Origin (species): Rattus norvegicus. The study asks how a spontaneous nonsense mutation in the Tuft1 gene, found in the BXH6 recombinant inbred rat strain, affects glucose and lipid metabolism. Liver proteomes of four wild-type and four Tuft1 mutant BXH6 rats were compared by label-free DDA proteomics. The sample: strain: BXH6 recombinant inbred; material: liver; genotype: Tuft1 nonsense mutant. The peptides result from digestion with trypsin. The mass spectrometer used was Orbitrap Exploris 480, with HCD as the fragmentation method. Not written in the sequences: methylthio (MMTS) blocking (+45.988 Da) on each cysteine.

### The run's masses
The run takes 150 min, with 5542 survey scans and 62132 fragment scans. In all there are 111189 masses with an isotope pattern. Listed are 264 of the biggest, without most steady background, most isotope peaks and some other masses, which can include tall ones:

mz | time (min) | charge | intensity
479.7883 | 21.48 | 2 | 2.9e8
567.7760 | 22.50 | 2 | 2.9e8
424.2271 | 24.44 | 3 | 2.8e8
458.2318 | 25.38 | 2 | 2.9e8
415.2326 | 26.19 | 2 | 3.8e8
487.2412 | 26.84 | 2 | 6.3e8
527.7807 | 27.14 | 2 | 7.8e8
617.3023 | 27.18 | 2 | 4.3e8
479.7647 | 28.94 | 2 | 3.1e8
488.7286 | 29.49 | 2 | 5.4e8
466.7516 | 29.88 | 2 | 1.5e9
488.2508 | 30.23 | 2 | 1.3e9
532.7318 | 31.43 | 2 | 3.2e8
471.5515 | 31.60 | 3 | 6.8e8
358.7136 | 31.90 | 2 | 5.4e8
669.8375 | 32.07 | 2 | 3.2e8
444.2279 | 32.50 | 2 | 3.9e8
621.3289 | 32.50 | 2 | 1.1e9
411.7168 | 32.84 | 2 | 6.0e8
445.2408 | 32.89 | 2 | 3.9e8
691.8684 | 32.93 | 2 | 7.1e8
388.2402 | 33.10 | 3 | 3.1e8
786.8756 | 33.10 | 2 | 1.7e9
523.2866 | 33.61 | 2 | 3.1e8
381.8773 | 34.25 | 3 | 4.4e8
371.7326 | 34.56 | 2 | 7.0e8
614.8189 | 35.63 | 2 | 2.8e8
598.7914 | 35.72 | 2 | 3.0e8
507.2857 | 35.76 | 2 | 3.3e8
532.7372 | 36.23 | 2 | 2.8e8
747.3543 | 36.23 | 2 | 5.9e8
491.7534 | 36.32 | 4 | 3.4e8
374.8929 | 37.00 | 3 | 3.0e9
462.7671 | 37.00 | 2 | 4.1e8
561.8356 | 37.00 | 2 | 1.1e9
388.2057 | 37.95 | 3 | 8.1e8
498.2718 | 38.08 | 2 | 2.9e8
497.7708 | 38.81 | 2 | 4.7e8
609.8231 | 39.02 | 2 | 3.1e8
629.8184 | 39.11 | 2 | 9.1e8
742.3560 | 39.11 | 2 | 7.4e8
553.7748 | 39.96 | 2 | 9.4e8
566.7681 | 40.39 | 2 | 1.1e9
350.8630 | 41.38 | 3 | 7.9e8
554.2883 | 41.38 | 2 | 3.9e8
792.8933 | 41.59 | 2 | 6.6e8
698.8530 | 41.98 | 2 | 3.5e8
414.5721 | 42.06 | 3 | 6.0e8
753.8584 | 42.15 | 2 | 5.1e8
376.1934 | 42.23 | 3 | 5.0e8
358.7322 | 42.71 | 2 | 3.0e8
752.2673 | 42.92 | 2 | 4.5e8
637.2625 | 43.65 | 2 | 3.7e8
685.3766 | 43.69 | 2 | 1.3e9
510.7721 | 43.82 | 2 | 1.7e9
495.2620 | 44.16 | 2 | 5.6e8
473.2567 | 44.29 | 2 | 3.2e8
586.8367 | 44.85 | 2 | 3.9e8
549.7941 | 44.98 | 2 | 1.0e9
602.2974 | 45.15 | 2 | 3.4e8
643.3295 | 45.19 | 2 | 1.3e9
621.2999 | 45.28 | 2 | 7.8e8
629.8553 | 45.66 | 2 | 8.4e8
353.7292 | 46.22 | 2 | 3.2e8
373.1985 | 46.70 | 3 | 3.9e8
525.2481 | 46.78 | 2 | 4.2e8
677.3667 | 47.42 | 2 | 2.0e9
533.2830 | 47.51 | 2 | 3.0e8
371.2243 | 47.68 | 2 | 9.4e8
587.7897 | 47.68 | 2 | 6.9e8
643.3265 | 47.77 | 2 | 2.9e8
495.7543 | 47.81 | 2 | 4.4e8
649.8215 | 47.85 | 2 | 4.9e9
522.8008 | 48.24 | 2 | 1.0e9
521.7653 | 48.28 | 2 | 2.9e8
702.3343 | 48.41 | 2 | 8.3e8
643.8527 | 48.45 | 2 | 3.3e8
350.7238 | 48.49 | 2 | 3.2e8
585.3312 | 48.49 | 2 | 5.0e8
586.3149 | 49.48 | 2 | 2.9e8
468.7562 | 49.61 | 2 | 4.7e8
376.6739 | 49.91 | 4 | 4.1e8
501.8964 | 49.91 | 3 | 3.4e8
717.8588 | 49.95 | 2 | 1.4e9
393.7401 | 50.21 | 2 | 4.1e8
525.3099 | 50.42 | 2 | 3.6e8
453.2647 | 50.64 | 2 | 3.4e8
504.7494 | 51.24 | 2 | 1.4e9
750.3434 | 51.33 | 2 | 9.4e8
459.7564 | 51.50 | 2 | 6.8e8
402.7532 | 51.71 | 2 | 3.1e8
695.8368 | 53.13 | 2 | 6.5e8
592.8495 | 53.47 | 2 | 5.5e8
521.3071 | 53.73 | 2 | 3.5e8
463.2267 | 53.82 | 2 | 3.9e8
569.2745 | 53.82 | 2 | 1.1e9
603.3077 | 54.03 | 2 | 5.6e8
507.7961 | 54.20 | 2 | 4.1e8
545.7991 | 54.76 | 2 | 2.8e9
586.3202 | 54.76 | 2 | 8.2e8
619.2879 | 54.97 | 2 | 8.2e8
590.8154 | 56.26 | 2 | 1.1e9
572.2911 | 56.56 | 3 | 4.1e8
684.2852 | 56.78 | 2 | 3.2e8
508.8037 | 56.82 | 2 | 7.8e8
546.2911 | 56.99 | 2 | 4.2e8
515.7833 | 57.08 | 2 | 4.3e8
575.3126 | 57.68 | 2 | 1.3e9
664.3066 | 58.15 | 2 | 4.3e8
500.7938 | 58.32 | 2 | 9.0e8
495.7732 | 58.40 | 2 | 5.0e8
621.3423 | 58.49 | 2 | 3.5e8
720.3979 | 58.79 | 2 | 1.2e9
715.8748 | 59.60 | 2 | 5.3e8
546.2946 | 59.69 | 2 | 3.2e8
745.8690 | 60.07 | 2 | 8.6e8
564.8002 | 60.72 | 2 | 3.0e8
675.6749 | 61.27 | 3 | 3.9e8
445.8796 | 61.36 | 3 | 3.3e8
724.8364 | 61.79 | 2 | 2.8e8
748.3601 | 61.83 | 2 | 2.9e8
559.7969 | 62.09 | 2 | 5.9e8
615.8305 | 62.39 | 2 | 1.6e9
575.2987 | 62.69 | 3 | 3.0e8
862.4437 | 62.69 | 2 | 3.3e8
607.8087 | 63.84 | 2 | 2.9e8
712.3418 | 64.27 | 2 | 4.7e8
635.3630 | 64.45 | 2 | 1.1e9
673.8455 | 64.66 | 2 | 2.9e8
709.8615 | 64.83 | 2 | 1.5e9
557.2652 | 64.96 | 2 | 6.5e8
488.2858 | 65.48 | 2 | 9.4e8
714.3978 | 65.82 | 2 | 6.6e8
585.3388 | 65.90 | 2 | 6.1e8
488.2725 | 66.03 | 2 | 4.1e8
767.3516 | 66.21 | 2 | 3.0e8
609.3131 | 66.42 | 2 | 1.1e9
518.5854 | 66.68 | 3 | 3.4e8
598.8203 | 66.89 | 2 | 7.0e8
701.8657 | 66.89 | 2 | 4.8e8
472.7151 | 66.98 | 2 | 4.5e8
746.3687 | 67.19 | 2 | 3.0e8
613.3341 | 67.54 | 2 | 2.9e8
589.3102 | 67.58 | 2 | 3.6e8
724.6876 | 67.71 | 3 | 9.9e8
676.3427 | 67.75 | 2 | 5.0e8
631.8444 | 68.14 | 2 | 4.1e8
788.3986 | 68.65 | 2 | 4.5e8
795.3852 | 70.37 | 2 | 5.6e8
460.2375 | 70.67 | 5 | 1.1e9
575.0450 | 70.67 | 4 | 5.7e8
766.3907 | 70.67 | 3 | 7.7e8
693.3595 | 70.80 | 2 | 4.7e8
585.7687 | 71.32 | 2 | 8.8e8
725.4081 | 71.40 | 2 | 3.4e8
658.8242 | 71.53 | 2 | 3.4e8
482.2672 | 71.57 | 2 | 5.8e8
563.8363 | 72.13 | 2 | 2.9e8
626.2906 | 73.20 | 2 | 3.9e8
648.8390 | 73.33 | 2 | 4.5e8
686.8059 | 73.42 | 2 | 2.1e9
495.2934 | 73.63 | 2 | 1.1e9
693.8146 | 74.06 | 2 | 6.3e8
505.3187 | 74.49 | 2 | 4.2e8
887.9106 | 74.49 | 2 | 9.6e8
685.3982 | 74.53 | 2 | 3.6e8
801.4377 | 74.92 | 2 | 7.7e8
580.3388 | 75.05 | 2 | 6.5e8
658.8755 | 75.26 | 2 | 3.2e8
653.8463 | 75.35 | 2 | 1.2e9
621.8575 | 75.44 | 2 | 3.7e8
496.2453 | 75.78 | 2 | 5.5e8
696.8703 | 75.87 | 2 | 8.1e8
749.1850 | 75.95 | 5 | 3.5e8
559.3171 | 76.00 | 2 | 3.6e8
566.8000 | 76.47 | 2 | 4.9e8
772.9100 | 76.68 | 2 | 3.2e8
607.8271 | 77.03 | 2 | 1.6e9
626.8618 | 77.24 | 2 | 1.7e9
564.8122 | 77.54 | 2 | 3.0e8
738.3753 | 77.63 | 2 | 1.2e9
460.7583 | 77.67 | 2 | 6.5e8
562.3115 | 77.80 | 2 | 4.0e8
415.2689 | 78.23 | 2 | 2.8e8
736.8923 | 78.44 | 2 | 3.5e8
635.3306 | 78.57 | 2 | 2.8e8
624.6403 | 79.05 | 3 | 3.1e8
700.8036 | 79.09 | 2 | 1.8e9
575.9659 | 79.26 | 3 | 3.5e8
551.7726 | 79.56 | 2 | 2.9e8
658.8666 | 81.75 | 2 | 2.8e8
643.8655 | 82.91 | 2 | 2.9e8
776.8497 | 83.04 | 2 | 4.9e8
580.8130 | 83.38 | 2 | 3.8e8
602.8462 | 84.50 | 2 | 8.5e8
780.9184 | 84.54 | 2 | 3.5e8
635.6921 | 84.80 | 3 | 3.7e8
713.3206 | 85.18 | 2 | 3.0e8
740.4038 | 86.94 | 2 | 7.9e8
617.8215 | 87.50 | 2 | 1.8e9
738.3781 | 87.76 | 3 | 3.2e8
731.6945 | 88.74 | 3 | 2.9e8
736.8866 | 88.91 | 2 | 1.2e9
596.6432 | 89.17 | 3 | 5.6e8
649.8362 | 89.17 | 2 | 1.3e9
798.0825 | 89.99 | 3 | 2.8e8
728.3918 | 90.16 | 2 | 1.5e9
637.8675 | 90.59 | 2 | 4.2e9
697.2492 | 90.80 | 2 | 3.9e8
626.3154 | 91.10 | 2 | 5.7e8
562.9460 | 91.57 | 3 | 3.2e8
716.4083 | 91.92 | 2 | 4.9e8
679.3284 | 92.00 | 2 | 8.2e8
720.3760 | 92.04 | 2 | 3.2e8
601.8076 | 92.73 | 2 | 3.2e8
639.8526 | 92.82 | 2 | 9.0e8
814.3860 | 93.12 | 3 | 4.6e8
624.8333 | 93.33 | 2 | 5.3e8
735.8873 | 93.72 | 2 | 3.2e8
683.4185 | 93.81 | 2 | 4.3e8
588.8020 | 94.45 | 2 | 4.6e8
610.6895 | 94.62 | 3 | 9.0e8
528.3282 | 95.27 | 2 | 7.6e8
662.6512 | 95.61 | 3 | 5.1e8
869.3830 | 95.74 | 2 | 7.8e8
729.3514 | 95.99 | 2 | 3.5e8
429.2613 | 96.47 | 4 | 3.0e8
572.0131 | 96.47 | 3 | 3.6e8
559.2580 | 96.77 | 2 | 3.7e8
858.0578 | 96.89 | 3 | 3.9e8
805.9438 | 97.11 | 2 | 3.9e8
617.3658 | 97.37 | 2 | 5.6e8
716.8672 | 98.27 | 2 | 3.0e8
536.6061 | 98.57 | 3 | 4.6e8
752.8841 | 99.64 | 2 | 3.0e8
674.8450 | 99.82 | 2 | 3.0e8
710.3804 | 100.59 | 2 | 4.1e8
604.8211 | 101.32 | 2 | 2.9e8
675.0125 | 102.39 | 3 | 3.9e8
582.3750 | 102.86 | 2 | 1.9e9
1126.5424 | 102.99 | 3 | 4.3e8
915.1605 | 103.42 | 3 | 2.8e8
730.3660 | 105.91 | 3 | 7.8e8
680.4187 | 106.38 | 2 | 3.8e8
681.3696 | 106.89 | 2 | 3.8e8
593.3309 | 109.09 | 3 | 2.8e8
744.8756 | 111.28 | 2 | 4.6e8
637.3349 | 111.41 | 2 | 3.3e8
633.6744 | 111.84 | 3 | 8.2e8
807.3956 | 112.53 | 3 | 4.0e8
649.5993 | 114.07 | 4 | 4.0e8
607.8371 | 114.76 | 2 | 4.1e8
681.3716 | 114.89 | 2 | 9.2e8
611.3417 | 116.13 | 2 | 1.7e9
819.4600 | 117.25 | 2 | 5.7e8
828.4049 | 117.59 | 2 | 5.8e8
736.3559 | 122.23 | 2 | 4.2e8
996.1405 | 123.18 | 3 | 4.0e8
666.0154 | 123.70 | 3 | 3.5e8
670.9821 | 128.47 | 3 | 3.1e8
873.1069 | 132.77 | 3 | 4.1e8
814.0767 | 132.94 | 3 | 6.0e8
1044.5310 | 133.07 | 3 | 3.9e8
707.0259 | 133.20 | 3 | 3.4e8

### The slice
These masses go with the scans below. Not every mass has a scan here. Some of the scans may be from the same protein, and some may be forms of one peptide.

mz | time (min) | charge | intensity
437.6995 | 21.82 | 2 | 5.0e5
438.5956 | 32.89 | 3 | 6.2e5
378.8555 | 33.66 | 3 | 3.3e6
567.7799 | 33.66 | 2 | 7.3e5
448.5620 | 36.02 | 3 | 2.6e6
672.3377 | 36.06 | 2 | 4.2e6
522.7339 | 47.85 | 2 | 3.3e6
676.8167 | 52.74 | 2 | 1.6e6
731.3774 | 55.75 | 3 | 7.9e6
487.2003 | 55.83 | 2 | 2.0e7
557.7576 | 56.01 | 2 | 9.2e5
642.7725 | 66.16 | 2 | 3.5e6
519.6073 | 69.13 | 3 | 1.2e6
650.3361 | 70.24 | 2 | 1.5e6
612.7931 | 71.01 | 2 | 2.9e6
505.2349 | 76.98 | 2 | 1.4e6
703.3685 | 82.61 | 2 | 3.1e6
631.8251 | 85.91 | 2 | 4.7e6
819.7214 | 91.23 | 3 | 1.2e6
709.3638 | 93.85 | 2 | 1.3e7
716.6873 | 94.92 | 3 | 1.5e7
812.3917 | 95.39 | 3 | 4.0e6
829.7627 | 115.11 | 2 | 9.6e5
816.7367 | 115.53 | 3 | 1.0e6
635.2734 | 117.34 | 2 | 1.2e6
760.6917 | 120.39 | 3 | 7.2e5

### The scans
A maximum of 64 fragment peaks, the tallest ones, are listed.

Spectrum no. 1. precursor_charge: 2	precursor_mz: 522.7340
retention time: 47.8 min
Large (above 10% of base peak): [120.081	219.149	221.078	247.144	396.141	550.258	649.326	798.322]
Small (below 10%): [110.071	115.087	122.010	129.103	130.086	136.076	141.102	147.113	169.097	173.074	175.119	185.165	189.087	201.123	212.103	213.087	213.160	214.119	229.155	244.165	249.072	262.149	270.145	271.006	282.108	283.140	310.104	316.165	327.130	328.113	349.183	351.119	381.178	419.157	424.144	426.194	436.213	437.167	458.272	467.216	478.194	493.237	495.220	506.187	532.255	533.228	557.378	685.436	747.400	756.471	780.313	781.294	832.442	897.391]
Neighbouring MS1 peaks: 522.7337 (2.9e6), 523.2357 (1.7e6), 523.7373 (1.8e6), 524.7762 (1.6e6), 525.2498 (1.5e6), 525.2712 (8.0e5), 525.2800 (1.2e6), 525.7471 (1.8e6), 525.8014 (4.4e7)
Leading candidate: FVCVGGSSSR (very strong, 99%)
Source protein: Uridine phosphorylase (Upp1, Q499V1)
Annotation:
120.08 imm(F)
175.12 y1
214.12 int(VGG)
219.15 a2
221.08 int(VC-CO)
247.14 b2
249.07 int(VC)
262.15 y2
316.17 y7-H2O^2
349.18 y3
396.14 b3
436.21 y4
493.24 y5
533.23 y6-NH3
550.26 y6
649.33 y7
780.31 y8-H2O
781.29 y8-NH3
798.32 y8
897.39 y9

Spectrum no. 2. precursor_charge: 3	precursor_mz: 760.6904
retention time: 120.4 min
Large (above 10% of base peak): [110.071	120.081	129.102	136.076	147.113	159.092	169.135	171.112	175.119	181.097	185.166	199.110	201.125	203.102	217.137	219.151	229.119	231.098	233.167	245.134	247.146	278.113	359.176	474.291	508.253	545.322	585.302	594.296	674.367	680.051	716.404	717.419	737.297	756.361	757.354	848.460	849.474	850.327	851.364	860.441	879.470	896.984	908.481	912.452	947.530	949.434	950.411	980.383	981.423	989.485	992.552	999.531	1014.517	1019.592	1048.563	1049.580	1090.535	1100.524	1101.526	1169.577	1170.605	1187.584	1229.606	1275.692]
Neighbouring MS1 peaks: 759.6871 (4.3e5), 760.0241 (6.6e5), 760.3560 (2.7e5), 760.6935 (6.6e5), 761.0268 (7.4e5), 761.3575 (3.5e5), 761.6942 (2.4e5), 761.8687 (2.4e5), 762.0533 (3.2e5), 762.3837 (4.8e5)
Leading candidate: TEVDYEAGDIPTEWEAWIR (very strong, 99%)
Source protein: RGD1560158 (Predicted), isoform CRA_b (Ndufaf2, A6I5J8)
Annotation:
136.08 imm(Y)
159.09 imm(W)
171.11 int(PT-CO)
175.12 y1
181.10 int(PT-H2O)
199.11 int(PT)
201.13 int(EV-CO)
203.10 a2
229.12 int(EV)
231.10 b2
545.32 y4
594.30 y9^2
674.37 y5
737.30 b6
860.44 y6
980.38 b9
989.49 y7
1090.54 y8
1169.58 y9-H2O
1187.58 y9

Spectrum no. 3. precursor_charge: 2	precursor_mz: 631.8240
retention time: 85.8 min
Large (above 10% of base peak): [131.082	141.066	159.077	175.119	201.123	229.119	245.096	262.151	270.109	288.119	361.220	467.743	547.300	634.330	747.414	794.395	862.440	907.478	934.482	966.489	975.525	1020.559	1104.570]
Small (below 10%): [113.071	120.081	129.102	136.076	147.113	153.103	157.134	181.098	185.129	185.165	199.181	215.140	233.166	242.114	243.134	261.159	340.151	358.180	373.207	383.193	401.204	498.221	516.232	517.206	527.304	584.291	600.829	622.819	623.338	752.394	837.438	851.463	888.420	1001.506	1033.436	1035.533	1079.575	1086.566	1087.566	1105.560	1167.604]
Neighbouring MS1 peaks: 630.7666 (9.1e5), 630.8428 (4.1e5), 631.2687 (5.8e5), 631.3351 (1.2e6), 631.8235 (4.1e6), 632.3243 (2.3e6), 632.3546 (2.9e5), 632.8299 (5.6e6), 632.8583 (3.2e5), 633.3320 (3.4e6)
Leading candidate: GTELDLSWVSR (very strong, 99%)
Source protein: deoxyribose-phosphate aldolase (Dera, F1M1H0)
Annotation:
131.08 a2
141.07 b2-H2O
159.08 b2
175.12 y1
201.12 int(LS)
215.14 int(EL-CO)
229.12 int(LD)
243.13 int(EL)
262.15 y2
270.11 b3-H2O
288.12 b3
361.22 y3
373.21 a4
383.19 b4-H2O
401.20 b4
498.22 b5-H2O
516.23 b5
547.30 y4
622.82 p-H2O^2
634.33 y5
747.41 y6
862.44 y7
975.53 y8
1086.57 y9-H2O
1087.57 y9-H2O 13C
1104.57 y9

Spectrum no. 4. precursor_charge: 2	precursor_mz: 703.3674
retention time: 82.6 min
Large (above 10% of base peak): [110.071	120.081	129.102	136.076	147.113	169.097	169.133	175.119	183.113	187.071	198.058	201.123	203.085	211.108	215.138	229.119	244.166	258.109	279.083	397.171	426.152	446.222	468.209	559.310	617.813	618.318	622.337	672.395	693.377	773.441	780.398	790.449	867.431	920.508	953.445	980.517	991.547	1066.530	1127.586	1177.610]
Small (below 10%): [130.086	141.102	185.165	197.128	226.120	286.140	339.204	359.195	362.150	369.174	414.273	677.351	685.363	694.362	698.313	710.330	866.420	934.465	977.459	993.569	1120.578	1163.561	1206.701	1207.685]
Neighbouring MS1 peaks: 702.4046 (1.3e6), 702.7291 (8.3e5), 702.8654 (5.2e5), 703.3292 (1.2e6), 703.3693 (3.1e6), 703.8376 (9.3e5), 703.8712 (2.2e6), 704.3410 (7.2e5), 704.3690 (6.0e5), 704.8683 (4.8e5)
Leading candidate: EVGEAFTILSDPK (very strong, 99%)
Source protein: DnaJ homolog subfamily C member 7 (Dnajc7, A0A0G2K435)
Annotation:
120.08 imm(F)
129.10 y1-H2O
130.09 y1-NH3
147.11 y1
187.07 int(GE)
197.13 int(TI-H2O)
201.12 a2
211.11 b2-H2O
215.14 int(TI)
229.12 b2
244.17 y2
258.11 int(GEA)
286.14 b3
359.20 y3
397.17 b4-H2O
446.22 y4
468.21 b5-H2O
559.31 y5
672.40 y6
694.36 p-H2O^2
773.44 y7
920.51 y8
991.55 y9
1177.61 y11
Probably co-isolated: M(ox)MFLSSATAFQR (2+, m/z 703.34): y1 175.12, b2 279.08, b3 426.15, y7 780.40, y8 867.43, y9 980.52, y10 1127.59

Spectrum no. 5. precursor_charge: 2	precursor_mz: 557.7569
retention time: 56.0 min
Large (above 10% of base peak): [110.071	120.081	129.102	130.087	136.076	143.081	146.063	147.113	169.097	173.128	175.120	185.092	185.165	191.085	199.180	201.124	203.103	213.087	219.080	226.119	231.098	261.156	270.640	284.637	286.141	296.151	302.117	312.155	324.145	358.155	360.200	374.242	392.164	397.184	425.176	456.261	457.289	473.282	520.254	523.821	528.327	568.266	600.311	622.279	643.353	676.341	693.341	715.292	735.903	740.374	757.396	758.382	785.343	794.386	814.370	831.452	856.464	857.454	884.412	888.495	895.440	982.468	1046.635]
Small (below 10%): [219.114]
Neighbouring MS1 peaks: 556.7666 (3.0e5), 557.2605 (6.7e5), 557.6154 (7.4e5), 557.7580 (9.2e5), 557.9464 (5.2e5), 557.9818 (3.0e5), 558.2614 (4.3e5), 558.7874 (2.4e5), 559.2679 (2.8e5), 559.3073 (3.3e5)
Leading candidate: ETVYCIGQR (very strong, 99%)
Source protein: Cytoplasmic protein (Nck1, A0A9K3Y859)
Annotation:
136.08 imm(Y)
175.12 y1
203.10 a2
213.09 b2-H2O
231.10 b2
312.16 b3-H2O
360.20 y3
456.26 y4-NH3
473.28 y4
622.28 y5
785.34 y6
884.41 y7

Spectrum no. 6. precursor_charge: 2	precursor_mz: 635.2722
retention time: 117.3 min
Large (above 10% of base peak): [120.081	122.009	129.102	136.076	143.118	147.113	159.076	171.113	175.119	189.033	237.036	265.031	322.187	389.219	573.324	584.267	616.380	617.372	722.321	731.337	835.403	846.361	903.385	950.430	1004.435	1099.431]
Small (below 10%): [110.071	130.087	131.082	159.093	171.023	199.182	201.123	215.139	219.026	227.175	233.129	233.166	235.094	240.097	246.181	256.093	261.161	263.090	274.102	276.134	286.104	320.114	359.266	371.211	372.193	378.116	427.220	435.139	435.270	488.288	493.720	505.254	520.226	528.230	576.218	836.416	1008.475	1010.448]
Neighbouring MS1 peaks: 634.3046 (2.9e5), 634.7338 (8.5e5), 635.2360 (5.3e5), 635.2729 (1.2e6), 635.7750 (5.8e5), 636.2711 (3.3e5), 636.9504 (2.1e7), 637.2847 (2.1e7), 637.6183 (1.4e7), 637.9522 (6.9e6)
Leading candidate: GLCDLCPSLEK (very strong, 99%)
Source protein: WD repeat domain phosphoinositide-interacting protein 4 (Wdr45, Q5U2Y0)
Annotation:
129.10 y1-H2O
130.09 y1-NH3
143.12 a2
147.11 y1
171.11 b2
320.11 b3
378.12 int(LCD)
427.22 int(PSLE)
435.14 b4
573.32 y5
722.32 y6
835.40 y7
950.43 y8
1099.43 y9

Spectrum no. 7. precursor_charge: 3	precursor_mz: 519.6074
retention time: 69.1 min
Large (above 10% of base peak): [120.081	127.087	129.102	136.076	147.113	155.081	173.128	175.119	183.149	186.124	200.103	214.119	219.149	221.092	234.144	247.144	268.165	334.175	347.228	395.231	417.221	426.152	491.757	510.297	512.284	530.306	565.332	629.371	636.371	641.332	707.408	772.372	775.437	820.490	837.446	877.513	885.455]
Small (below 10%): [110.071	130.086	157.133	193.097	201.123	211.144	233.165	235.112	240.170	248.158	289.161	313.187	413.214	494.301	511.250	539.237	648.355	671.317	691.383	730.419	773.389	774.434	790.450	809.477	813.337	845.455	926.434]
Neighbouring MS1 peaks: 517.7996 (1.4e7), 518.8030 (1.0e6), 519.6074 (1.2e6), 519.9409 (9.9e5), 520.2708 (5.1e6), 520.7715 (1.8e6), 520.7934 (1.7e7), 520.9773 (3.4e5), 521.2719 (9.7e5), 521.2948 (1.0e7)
Leading candidate: NVAQVAEDTVLQNR (strong, 90%)
Source protein: Talin 2 (Tln2, D3ZA84)
Annotation:
175.12 y1
186.12 a2
214.12 b2
289.16 y2
413.21 b4
417.22 y3
512.28 b5
530.31 y4
629.37 y5
730.42 y6
845.46 y7

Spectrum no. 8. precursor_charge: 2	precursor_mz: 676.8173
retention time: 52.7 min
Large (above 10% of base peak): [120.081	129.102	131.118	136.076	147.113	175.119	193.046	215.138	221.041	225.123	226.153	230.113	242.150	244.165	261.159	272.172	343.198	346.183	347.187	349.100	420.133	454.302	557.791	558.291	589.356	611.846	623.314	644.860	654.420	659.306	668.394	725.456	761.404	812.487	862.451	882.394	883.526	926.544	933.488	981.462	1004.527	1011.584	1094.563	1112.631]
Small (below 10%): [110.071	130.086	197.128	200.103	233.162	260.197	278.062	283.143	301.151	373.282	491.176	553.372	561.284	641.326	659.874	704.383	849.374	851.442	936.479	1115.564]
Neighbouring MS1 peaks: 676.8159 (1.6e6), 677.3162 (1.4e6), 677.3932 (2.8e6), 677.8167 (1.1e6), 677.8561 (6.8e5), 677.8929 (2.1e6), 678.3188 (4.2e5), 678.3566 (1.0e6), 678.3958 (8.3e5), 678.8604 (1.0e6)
Leading candidate: ACQAATGDSELLK (very strong, 99%)
Source protein: Talin 2 (Tln2, D3ZA84)
Annotation:
129.10 y1-H2O
130.09 y1-NH3
147.11 y1
193.05 a2
221.04 b2
230.11 int(ATG)
260.20 y2
301.15 int(AATG)
349.10 b3
373.28 y3
420.13 b4
491.18 b5
557.79 y11-H2O^2
558.29 y11-H2O^2 13C
589.36 y5
704.38 y6
761.40 y7
862.45 y8
933.49 y9
1004.53 y10
1115.56 y11-NH3
Probably co-isolated: LQTQASATVPIPK (2+, m/z 677.39): b2 242.15, y2 244.17, b3 343.20, y4 454.30, y5 553.37, y6 654.42, y7 725.46, y8 812.49, y9 883.53, y10 1011.58, y11 1112.63

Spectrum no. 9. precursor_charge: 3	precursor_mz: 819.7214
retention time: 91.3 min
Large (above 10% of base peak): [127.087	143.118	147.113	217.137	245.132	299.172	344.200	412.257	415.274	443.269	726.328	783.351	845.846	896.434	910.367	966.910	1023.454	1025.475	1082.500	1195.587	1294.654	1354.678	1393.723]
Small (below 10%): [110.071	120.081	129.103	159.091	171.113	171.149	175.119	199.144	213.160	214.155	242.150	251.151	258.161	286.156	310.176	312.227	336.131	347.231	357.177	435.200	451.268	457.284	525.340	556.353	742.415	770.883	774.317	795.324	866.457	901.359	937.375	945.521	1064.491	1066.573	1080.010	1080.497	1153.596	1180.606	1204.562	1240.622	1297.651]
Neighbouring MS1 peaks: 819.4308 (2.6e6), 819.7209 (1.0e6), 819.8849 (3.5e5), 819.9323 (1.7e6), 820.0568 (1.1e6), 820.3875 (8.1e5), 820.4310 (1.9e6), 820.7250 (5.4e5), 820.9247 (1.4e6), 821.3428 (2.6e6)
Leading candidate: AVQLLLETSADNQHYYCDSLK (very strong, 99%)
Source protein: WD repeat domain 11 (Wdr11, A0A8I6ACB1)
Annotation:
110.07 imm(H)
129.10 y1-H2O
143.12 a2
147.11 y1
171.11 b2
299.17 b3
347.23 y3
412.26 b4
525.34 b5
774.32 y6
795.32 y13^2
845.85 y14^2
901.36 y15-H2O^2
910.37 y15^2
937.38 y7
966.91 y16^2
1023.45 y17^2
Probably co-isolated: MIVVLGEIGGTEEYK (2+, m/z 819.42): b2 245.13, y2 310.18, b3 344.20, b4 443.27, b5 556.35, y6 726.33, b7 742.42, y7 783.35, y8 896.43, y9 1025.48, y10 1082.50, y11 1195.59, y12 1294.65, y13 1393.72

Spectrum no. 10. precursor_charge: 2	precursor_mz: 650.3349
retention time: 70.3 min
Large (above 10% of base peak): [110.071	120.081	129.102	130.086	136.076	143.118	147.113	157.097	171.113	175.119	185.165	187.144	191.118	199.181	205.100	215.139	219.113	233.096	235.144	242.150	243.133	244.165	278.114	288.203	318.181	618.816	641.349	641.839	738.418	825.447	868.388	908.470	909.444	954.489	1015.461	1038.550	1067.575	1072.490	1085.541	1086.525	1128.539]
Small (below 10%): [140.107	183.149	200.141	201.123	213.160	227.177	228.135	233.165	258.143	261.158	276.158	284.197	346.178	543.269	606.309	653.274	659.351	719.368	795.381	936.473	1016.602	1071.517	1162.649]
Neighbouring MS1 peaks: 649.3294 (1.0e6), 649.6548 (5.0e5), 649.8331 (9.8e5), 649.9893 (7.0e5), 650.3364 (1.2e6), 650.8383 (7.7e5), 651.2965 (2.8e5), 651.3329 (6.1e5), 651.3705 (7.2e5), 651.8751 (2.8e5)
Leading candidate: TMLESSSYLIR (very strong, 99%)
Source protein: Talin 2 (Tln2, D3ZA84)
Annotation:
136.08 imm(Y)
175.12 y1
205.10 a2
233.10 b2
288.20 y2
318.18 a3
346.18 b3
738.42 y6
825.45 y7
936.47 y8-H2O
954.49 y8
1067.58 y9

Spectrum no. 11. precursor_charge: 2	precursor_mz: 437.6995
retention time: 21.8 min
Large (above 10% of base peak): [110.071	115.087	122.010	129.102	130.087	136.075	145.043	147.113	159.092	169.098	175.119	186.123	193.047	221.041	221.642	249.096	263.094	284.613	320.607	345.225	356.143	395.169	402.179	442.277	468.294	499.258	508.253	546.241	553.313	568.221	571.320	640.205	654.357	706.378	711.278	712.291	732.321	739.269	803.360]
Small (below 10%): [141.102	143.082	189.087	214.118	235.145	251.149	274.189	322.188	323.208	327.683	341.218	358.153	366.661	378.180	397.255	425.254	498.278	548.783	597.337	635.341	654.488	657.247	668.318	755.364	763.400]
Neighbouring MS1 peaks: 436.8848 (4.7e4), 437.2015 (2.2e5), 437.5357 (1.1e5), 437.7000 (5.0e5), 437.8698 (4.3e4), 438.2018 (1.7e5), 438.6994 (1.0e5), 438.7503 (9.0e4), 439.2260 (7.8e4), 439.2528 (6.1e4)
Leading candidate: ACGEAHLK (very strong, 99%)
Source protein: deoxyribose-phosphate aldolase (Dera, F1M1H0)
Annotation:
110.07 imm(H)
129.10 y1-H2O
130.09 y1-NH3
147.11 y1
193.05 a2
221.04 b2
322.19 int(AHL)
327.68 y6^2
395.17 int(GEAH)
397.26 y3
402.18 y7^2
468.29 y4
597.34 y5
654.36 y6
803.36 y7

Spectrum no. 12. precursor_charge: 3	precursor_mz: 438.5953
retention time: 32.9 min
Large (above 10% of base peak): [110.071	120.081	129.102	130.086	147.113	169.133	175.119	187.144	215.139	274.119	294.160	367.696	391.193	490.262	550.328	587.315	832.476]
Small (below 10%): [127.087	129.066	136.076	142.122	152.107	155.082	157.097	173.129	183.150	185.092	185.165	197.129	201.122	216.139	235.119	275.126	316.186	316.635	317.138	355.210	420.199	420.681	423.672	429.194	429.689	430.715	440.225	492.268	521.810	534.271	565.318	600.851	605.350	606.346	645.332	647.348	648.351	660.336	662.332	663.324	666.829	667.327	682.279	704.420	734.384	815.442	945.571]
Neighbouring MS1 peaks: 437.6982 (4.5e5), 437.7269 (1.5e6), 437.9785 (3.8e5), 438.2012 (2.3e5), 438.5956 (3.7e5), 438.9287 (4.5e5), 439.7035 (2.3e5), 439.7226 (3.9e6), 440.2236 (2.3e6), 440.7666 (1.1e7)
Leading candidate: LTGPIQVIHHAK (very strong, 99%)
Source protein: FYN-binding protein 1 (Fyb1, D3ZIE4)
Annotation:
110.07 imm(H)
129.10 y1-H2O
130.09 y1-NH3
147.11 y1
187.14 a2
197.13 b2-H2O
201.12 y2-NH3
215.14 b2
355.21 y3
492.27 y4
521.81 y9^2
550.33 y10^2
600.85 y11^2
605.35 y5
704.42 y6
815.44 y7-NH3
832.48 y7
945.57 y8

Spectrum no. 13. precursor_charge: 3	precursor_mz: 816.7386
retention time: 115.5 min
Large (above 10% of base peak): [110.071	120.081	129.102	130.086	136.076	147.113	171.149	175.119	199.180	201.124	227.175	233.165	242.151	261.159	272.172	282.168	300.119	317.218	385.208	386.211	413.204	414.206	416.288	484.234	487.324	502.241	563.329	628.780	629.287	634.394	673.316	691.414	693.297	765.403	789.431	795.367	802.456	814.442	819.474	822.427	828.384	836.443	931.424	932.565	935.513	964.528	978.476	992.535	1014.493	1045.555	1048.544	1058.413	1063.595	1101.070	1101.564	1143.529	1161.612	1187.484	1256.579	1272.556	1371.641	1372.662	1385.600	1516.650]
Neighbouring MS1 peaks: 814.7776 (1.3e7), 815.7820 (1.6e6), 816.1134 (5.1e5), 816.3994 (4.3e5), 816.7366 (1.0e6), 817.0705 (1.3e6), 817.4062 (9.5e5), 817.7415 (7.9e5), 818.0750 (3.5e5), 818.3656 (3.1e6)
Leading candidate: VVGIHMQGIGCDEMLQGFAVAVK (very strong, 99%)
Source protein: Glutathione reductase (Gsr, P70619)
Annotation:
110.07 imm(H)
120.08 imm(F)
129.10 y1-H2O
130.09 y1-NH3
147.11 y1
171.15 a2
242.15 int(LQ)
317.22 y3
416.29 y4
487.32 y5
628.78 b12^2
629.29 b12^2 13C
634.39 y6
691.41 y7
693.30 b13^2
765.40 b7
802.46 y8-NH3
819.47 y8
822.43 b8
932.57 y9
935.51 b9
992.54 b10
1063.60 y10
1385.60 b13
1516.65 b14
Probably co-isolated: IFVEESVYDEFVR (2+, m/z 816.40): y1 175.12, b2 261.16, y6 828.38, y8 1014.49, y9 1143.53, y11 1371.64

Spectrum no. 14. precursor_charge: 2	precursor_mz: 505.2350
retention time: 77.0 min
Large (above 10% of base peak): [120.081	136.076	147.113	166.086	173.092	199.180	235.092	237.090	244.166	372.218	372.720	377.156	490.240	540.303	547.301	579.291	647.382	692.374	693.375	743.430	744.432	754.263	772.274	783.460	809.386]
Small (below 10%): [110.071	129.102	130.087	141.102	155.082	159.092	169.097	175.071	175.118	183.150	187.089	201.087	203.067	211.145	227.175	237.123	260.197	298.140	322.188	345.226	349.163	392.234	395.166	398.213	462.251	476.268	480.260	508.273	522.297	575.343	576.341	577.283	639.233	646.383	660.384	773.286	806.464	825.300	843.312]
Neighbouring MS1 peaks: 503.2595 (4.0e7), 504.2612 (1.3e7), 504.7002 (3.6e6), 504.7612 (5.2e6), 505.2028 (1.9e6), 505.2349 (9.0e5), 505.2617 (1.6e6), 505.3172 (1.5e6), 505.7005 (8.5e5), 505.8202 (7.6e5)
Leading candidate: AECLAMLGR (strong, 90%)
Source protein: DnaJ homolog subfamily C member 7 (Dnajc7, A0A0G2K435)
Annotation:
173.09 a2
175.12 y1
201.09 b2
322.19 y6-NH3^2
345.23 y3
476.27 y4
547.30 y5
660.38 y6
809.39 y7

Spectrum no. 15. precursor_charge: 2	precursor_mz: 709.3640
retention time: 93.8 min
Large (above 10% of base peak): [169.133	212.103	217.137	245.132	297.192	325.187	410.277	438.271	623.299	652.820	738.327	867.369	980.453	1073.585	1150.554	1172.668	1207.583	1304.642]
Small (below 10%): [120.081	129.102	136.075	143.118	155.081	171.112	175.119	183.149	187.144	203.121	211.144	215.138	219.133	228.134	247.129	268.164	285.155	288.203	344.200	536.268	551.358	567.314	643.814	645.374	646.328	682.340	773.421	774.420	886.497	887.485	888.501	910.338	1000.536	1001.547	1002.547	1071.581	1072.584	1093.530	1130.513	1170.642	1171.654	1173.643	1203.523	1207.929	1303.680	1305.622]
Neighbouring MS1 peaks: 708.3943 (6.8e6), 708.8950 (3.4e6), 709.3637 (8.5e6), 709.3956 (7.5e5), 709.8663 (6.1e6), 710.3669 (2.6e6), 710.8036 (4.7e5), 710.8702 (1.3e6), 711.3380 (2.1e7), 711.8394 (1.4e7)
Leading candidate: IPGGIIEDSCVLR (very strong, 99%)
Source protein: T-complex protein 1 subunit gamma (Cct3, Q6P502)
Annotation:
143.12 int(GI-CO)
155.08 int(PG)
171.11 int(GI)
175.12 y1
183.15 a2
211.14 b2
212.10 int(PGG)
228.13 int(GGI)
268.16 b3
288.20 y2
297.19 a4
325.19 b4
410.28 a5
438.27 b5
536.27 y4
551.36 b6
567.31 int(PGGIIE)
623.30 y5
643.81 y12-H2O^2
652.82 y12^2
738.33 y6
867.37 y7
980.45 y8
1093.53 y9
1130.51 b11
1150.55 y10
1207.58 y11
1304.64 y12

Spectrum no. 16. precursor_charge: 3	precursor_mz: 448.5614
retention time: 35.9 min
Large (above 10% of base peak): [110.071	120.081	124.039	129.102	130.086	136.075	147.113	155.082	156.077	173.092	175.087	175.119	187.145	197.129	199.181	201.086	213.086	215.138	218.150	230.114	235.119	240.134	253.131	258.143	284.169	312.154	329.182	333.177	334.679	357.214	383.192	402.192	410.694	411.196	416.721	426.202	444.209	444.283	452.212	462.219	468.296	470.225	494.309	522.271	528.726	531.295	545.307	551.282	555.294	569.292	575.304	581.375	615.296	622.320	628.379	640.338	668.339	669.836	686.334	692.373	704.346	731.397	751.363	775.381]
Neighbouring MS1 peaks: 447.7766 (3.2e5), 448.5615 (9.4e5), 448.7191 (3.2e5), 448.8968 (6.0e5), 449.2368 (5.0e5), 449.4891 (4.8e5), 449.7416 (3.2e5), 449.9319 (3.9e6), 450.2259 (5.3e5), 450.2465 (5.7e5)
Leading candidate: EKPDVAEIEDAK (very strong, 99%)
Source protein: High mobility group nucleosome-binding domain-containing protein 5 (Hmgn5, B4F777)
Annotation:
129.10 y1-H2O
130.09 y1-NH3
147.11 y1
173.09 int(AE-CO)
201.09 int(AE)
213.09 int(PD)
218.15 y2
240.13 b2-H2O
258.14 b2
312.15 b6-NH3^2
333.18 y3
383.19 int(PDVA)
444.21 y4-H2O
452.21 b4-H2O
462.22 y4
470.23 b4
551.28 b5-H2O
569.29 b5
575.30 y5
622.32 b6-H2O
686.33 y6-H2O
704.35 y6
751.36 b7-H2O
775.38 y7

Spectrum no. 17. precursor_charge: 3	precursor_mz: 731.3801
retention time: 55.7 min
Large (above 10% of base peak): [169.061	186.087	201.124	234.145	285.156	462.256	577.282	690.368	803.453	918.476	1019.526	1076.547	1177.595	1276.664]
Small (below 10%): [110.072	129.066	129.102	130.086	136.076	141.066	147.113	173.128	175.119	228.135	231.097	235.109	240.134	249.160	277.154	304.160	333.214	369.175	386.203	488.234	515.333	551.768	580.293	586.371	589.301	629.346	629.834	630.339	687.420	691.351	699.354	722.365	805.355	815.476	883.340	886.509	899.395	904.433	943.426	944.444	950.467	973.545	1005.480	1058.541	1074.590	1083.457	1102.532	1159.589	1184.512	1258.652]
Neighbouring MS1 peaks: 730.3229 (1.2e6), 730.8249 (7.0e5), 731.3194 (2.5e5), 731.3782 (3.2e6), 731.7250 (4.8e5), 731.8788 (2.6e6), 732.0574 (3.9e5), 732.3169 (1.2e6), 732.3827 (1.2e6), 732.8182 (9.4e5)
Leading candidate: GAVASGHLQEPATSAQTALLNR (strong, 90%)
Source protein: Aftiphilin (Aftph, A0A8I5ZX25)
Annotation:
110.07 imm(H)
129.07 b2
175.12 y1
228.14 b3
386.20 b5
515.33 y4
580.29 b7
586.37 y5
687.42 y6
815.48 y7
886.51 y8
950.47 b10
973.55 y9
1074.59 y10

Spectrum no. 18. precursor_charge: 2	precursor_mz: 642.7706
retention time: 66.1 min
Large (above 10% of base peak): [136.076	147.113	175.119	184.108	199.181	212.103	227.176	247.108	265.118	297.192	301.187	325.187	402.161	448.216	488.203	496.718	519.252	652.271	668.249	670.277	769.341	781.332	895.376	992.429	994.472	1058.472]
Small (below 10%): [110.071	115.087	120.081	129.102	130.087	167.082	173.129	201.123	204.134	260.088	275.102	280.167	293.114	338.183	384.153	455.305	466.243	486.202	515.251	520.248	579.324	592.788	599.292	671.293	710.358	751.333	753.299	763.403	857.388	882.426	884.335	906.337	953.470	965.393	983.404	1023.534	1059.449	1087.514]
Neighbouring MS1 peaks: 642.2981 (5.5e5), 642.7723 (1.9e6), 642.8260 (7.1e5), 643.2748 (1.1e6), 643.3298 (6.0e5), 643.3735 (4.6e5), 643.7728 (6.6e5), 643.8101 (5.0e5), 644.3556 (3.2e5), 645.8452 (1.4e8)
Leading candidate: EYPNICAGTDR (very strong, 99%)
Source protein: Uridine phosphorylase (Upp1, Q499V1)
Annotation:
136.08 imm(Y)
175.12 y1
184.11 int(PN-CO)
212.10 int(PN)
265.12 a2
275.10 b2-H2O
293.11 b2
325.19 int(PNI)
448.22 y4
486.20 b4-H2O
488.20 y9-NH3^2
496.72 y9^2
519.25 y5
668.25 y6
781.33 y7
895.38 y8
992.43 y9

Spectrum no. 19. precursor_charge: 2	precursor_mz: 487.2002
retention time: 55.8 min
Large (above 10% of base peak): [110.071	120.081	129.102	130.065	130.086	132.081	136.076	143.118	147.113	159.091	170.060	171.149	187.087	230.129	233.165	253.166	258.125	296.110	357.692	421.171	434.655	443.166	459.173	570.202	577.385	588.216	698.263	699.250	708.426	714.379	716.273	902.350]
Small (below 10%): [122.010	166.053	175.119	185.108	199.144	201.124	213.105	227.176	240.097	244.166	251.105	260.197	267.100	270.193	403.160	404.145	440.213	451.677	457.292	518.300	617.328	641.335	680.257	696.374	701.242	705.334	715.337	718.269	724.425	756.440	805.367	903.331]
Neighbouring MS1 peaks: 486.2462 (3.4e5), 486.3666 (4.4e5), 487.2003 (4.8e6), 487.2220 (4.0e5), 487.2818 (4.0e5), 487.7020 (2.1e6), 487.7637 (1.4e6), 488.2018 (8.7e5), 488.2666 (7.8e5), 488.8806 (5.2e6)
Leading candidate: AWQEYCK (very strong, 99%)
Source protein: Delta(14)-sterol reductase TM7SF2 (Tm7sf2, A6HZC6)
Annotation:
129.10 y1-H2O
130.09 y1-NH3
136.08 imm(Y)
147.11 y1
159.09 imm(W)
230.13 a2
258.13 b2
296.11 y2
403.16 int(QEY-H2O)
421.17 int(QEY)
443.17 y6-NH3^2
451.68 y6^2
459.17 y3
570.20 y4-H2O
588.22 y4
698.26 y5-H2O
699.25 y5-NH3
716.27 y5
902.35 y6

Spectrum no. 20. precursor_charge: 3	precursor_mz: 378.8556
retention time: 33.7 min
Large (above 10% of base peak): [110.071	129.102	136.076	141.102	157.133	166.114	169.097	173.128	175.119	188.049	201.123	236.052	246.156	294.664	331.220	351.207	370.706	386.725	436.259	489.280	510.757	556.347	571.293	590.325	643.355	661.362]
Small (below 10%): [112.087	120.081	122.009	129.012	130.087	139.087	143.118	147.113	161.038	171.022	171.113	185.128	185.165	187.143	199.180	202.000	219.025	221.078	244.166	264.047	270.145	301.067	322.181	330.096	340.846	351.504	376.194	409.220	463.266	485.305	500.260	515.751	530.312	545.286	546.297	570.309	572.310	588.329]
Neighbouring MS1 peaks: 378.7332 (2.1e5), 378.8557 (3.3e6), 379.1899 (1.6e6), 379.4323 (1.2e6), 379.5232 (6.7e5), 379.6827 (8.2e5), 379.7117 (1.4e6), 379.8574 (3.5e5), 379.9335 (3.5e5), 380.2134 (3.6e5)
Leading candidate: NCVAIAADRR (very strong, 99%)
Source protein: Proteasome subunit beta type-3 (Psmb3, P40112)
Annotation:
112.09 imm(R-NH3)
166.11 y2^2
175.12 y1
236.05 a2
264.05 b2
294.66 y5^2
331.22 y2
351.21 y6^2
386.73 y7^2
436.26 y8^2
500.26 y4-NH3
510.76 y9^2
570.31 y5-H2O
571.29 y5-NH3

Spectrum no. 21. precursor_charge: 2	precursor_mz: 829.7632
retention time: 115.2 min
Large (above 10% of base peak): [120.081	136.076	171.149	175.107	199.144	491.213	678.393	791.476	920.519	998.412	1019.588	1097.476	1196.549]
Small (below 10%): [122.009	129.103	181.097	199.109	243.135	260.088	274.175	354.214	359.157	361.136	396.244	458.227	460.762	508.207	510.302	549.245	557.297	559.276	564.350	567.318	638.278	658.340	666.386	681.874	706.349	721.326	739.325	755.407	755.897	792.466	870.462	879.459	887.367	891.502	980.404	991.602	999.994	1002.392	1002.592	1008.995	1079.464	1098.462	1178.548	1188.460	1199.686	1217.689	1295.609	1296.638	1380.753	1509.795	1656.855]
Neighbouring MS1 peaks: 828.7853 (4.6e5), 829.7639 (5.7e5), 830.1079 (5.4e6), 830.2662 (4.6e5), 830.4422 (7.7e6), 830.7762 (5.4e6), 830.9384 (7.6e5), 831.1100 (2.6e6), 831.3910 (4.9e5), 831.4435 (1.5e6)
Leading candidate: GDCCWDFEDTCVK (strong, 90%)
Source protein: Ectonucleotide pyrophosphatase/phosphodiesterase family member 3 (Enpp3, P97675)
Annotation:
120.08 imm(F)
129.10 y1-H2O
887.37 y7
1002.39 y8
1188.46 y9

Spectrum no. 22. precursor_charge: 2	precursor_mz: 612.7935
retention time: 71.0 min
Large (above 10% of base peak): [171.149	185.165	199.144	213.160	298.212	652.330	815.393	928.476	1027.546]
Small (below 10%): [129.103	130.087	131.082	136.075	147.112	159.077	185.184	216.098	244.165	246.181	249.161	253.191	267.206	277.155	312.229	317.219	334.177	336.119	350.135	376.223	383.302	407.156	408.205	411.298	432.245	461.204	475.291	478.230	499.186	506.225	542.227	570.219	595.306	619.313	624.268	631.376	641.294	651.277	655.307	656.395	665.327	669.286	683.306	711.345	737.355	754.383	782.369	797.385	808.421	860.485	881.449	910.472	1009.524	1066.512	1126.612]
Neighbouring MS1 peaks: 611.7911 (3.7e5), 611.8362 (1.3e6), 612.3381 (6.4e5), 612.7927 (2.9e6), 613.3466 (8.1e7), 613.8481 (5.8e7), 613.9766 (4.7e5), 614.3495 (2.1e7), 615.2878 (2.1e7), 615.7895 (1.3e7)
Leading candidate: SAGCGFTTPLPK (strong, 90%)
Source protein: Ectonucleotide pyrophosphatase/phosphodiesterase family member 3 (Enpp3, P97675)
Annotation:
129.10 y1-H2O
130.09 y1-NH3
131.08 a2
147.11 y1
159.08 b2
216.10 b3
244.17 y2
656.40 y6
860.49 y8
1066.51 y10
Probably co-isolated: VVVLYGYDAVK (2+, m/z 613.35): b2 199.14, y2 246.18, b3 298.21, y3 317.22, b4 411.30, y4 432.25, y5 595.31, y6 652.33, y7 815.39, y8 928.48, y9 1027.55, y10 1126.61

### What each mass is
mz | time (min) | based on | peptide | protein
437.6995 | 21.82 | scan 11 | ACGEAHLK | Dera
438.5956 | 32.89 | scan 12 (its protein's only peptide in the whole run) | LTGPIQVIHHAK | Fyb1 (rests on one peptide)
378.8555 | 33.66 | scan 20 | NCVAIAADRR | Psmb3
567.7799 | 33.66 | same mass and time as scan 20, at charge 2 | NCVAIAADRR | Psmb3
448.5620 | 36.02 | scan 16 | EKPDVAEIEDAK | Hmgn5
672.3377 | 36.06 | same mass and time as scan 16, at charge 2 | EKPDVAEIEDAK | Hmgn5
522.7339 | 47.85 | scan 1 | FVCVGGSSSR | Upp1
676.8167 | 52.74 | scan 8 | ACQAATGDSELLK | Tln2
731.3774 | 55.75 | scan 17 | GAVASGHLQEPATSAQTALLNR | Aftph
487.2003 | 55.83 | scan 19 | AWQEYCK | Tm7sf2
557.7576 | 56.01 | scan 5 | ETVYCIGQR | Nck1
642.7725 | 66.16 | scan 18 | EYPNICAGTDR | Upp1
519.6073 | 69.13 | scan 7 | NVAQVAEDTVLQNR | Tln2
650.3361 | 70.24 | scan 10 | TMLESSSYLIR | Tln2
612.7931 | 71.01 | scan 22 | SAGCGFTTPLPK | Enpp3
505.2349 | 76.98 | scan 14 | AECLAMLGR | Dnajc7
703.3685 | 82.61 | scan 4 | EVGEAFTILSDPK | Dnajc7
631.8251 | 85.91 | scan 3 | GTELDLSWVSR | Dera
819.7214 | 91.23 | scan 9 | AVQLLLETSADNQHYYCDSLK | Wdr11
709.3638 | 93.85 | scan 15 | IPGGIIEDSCVLR | Cct3
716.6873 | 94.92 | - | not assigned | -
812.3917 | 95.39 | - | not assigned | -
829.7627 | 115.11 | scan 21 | GDCCWDFEDTCVK | Enpp3
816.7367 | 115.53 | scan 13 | VVGIHMQGIGCDEMLQGFAVAVK | Gsr
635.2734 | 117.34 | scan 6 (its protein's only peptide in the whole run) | GLCDLCPSLEK | Wdr45 (rests on one peptide)
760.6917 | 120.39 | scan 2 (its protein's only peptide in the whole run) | TEVDYEAGDIPTEWEAWIR | Ndufaf2 (rests on one peptide)

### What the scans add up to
- Scans 1 and 18: 2 peptides of Uridine phosphorylase (Upp1, Q499V1). These scans cover residues 57-66 and 86-96 of its 312 residues.
- Scans 3 and 11: 2 peptides of deoxyribose-phosphate aldolase (Dera, F1M1H0). These scans cover residues 7-17 and 181-188 of its 318 residues.
- Scans 4 and 14: 2 peptides of DnaJ homolog subfamily C member 7 (Dnajc7, A0A0G2K435). These scans cover residues 268-276 and 515-527 of its 579 residues.
- Scans 7, 8 and 10: 3 peptides of Talin 2 (Tln2, D3ZA84). These scans cover residues 693-706, 758-770 and 1609-1619 of its 2559 residues.
- Scans 21 and 22: 2 peptides of Ectonucleotide pyrophosphatase/phosphodiesterase family member 3 (Enpp3, P97675). These scans cover residues 80-92 and 559-570 of its 875 residues.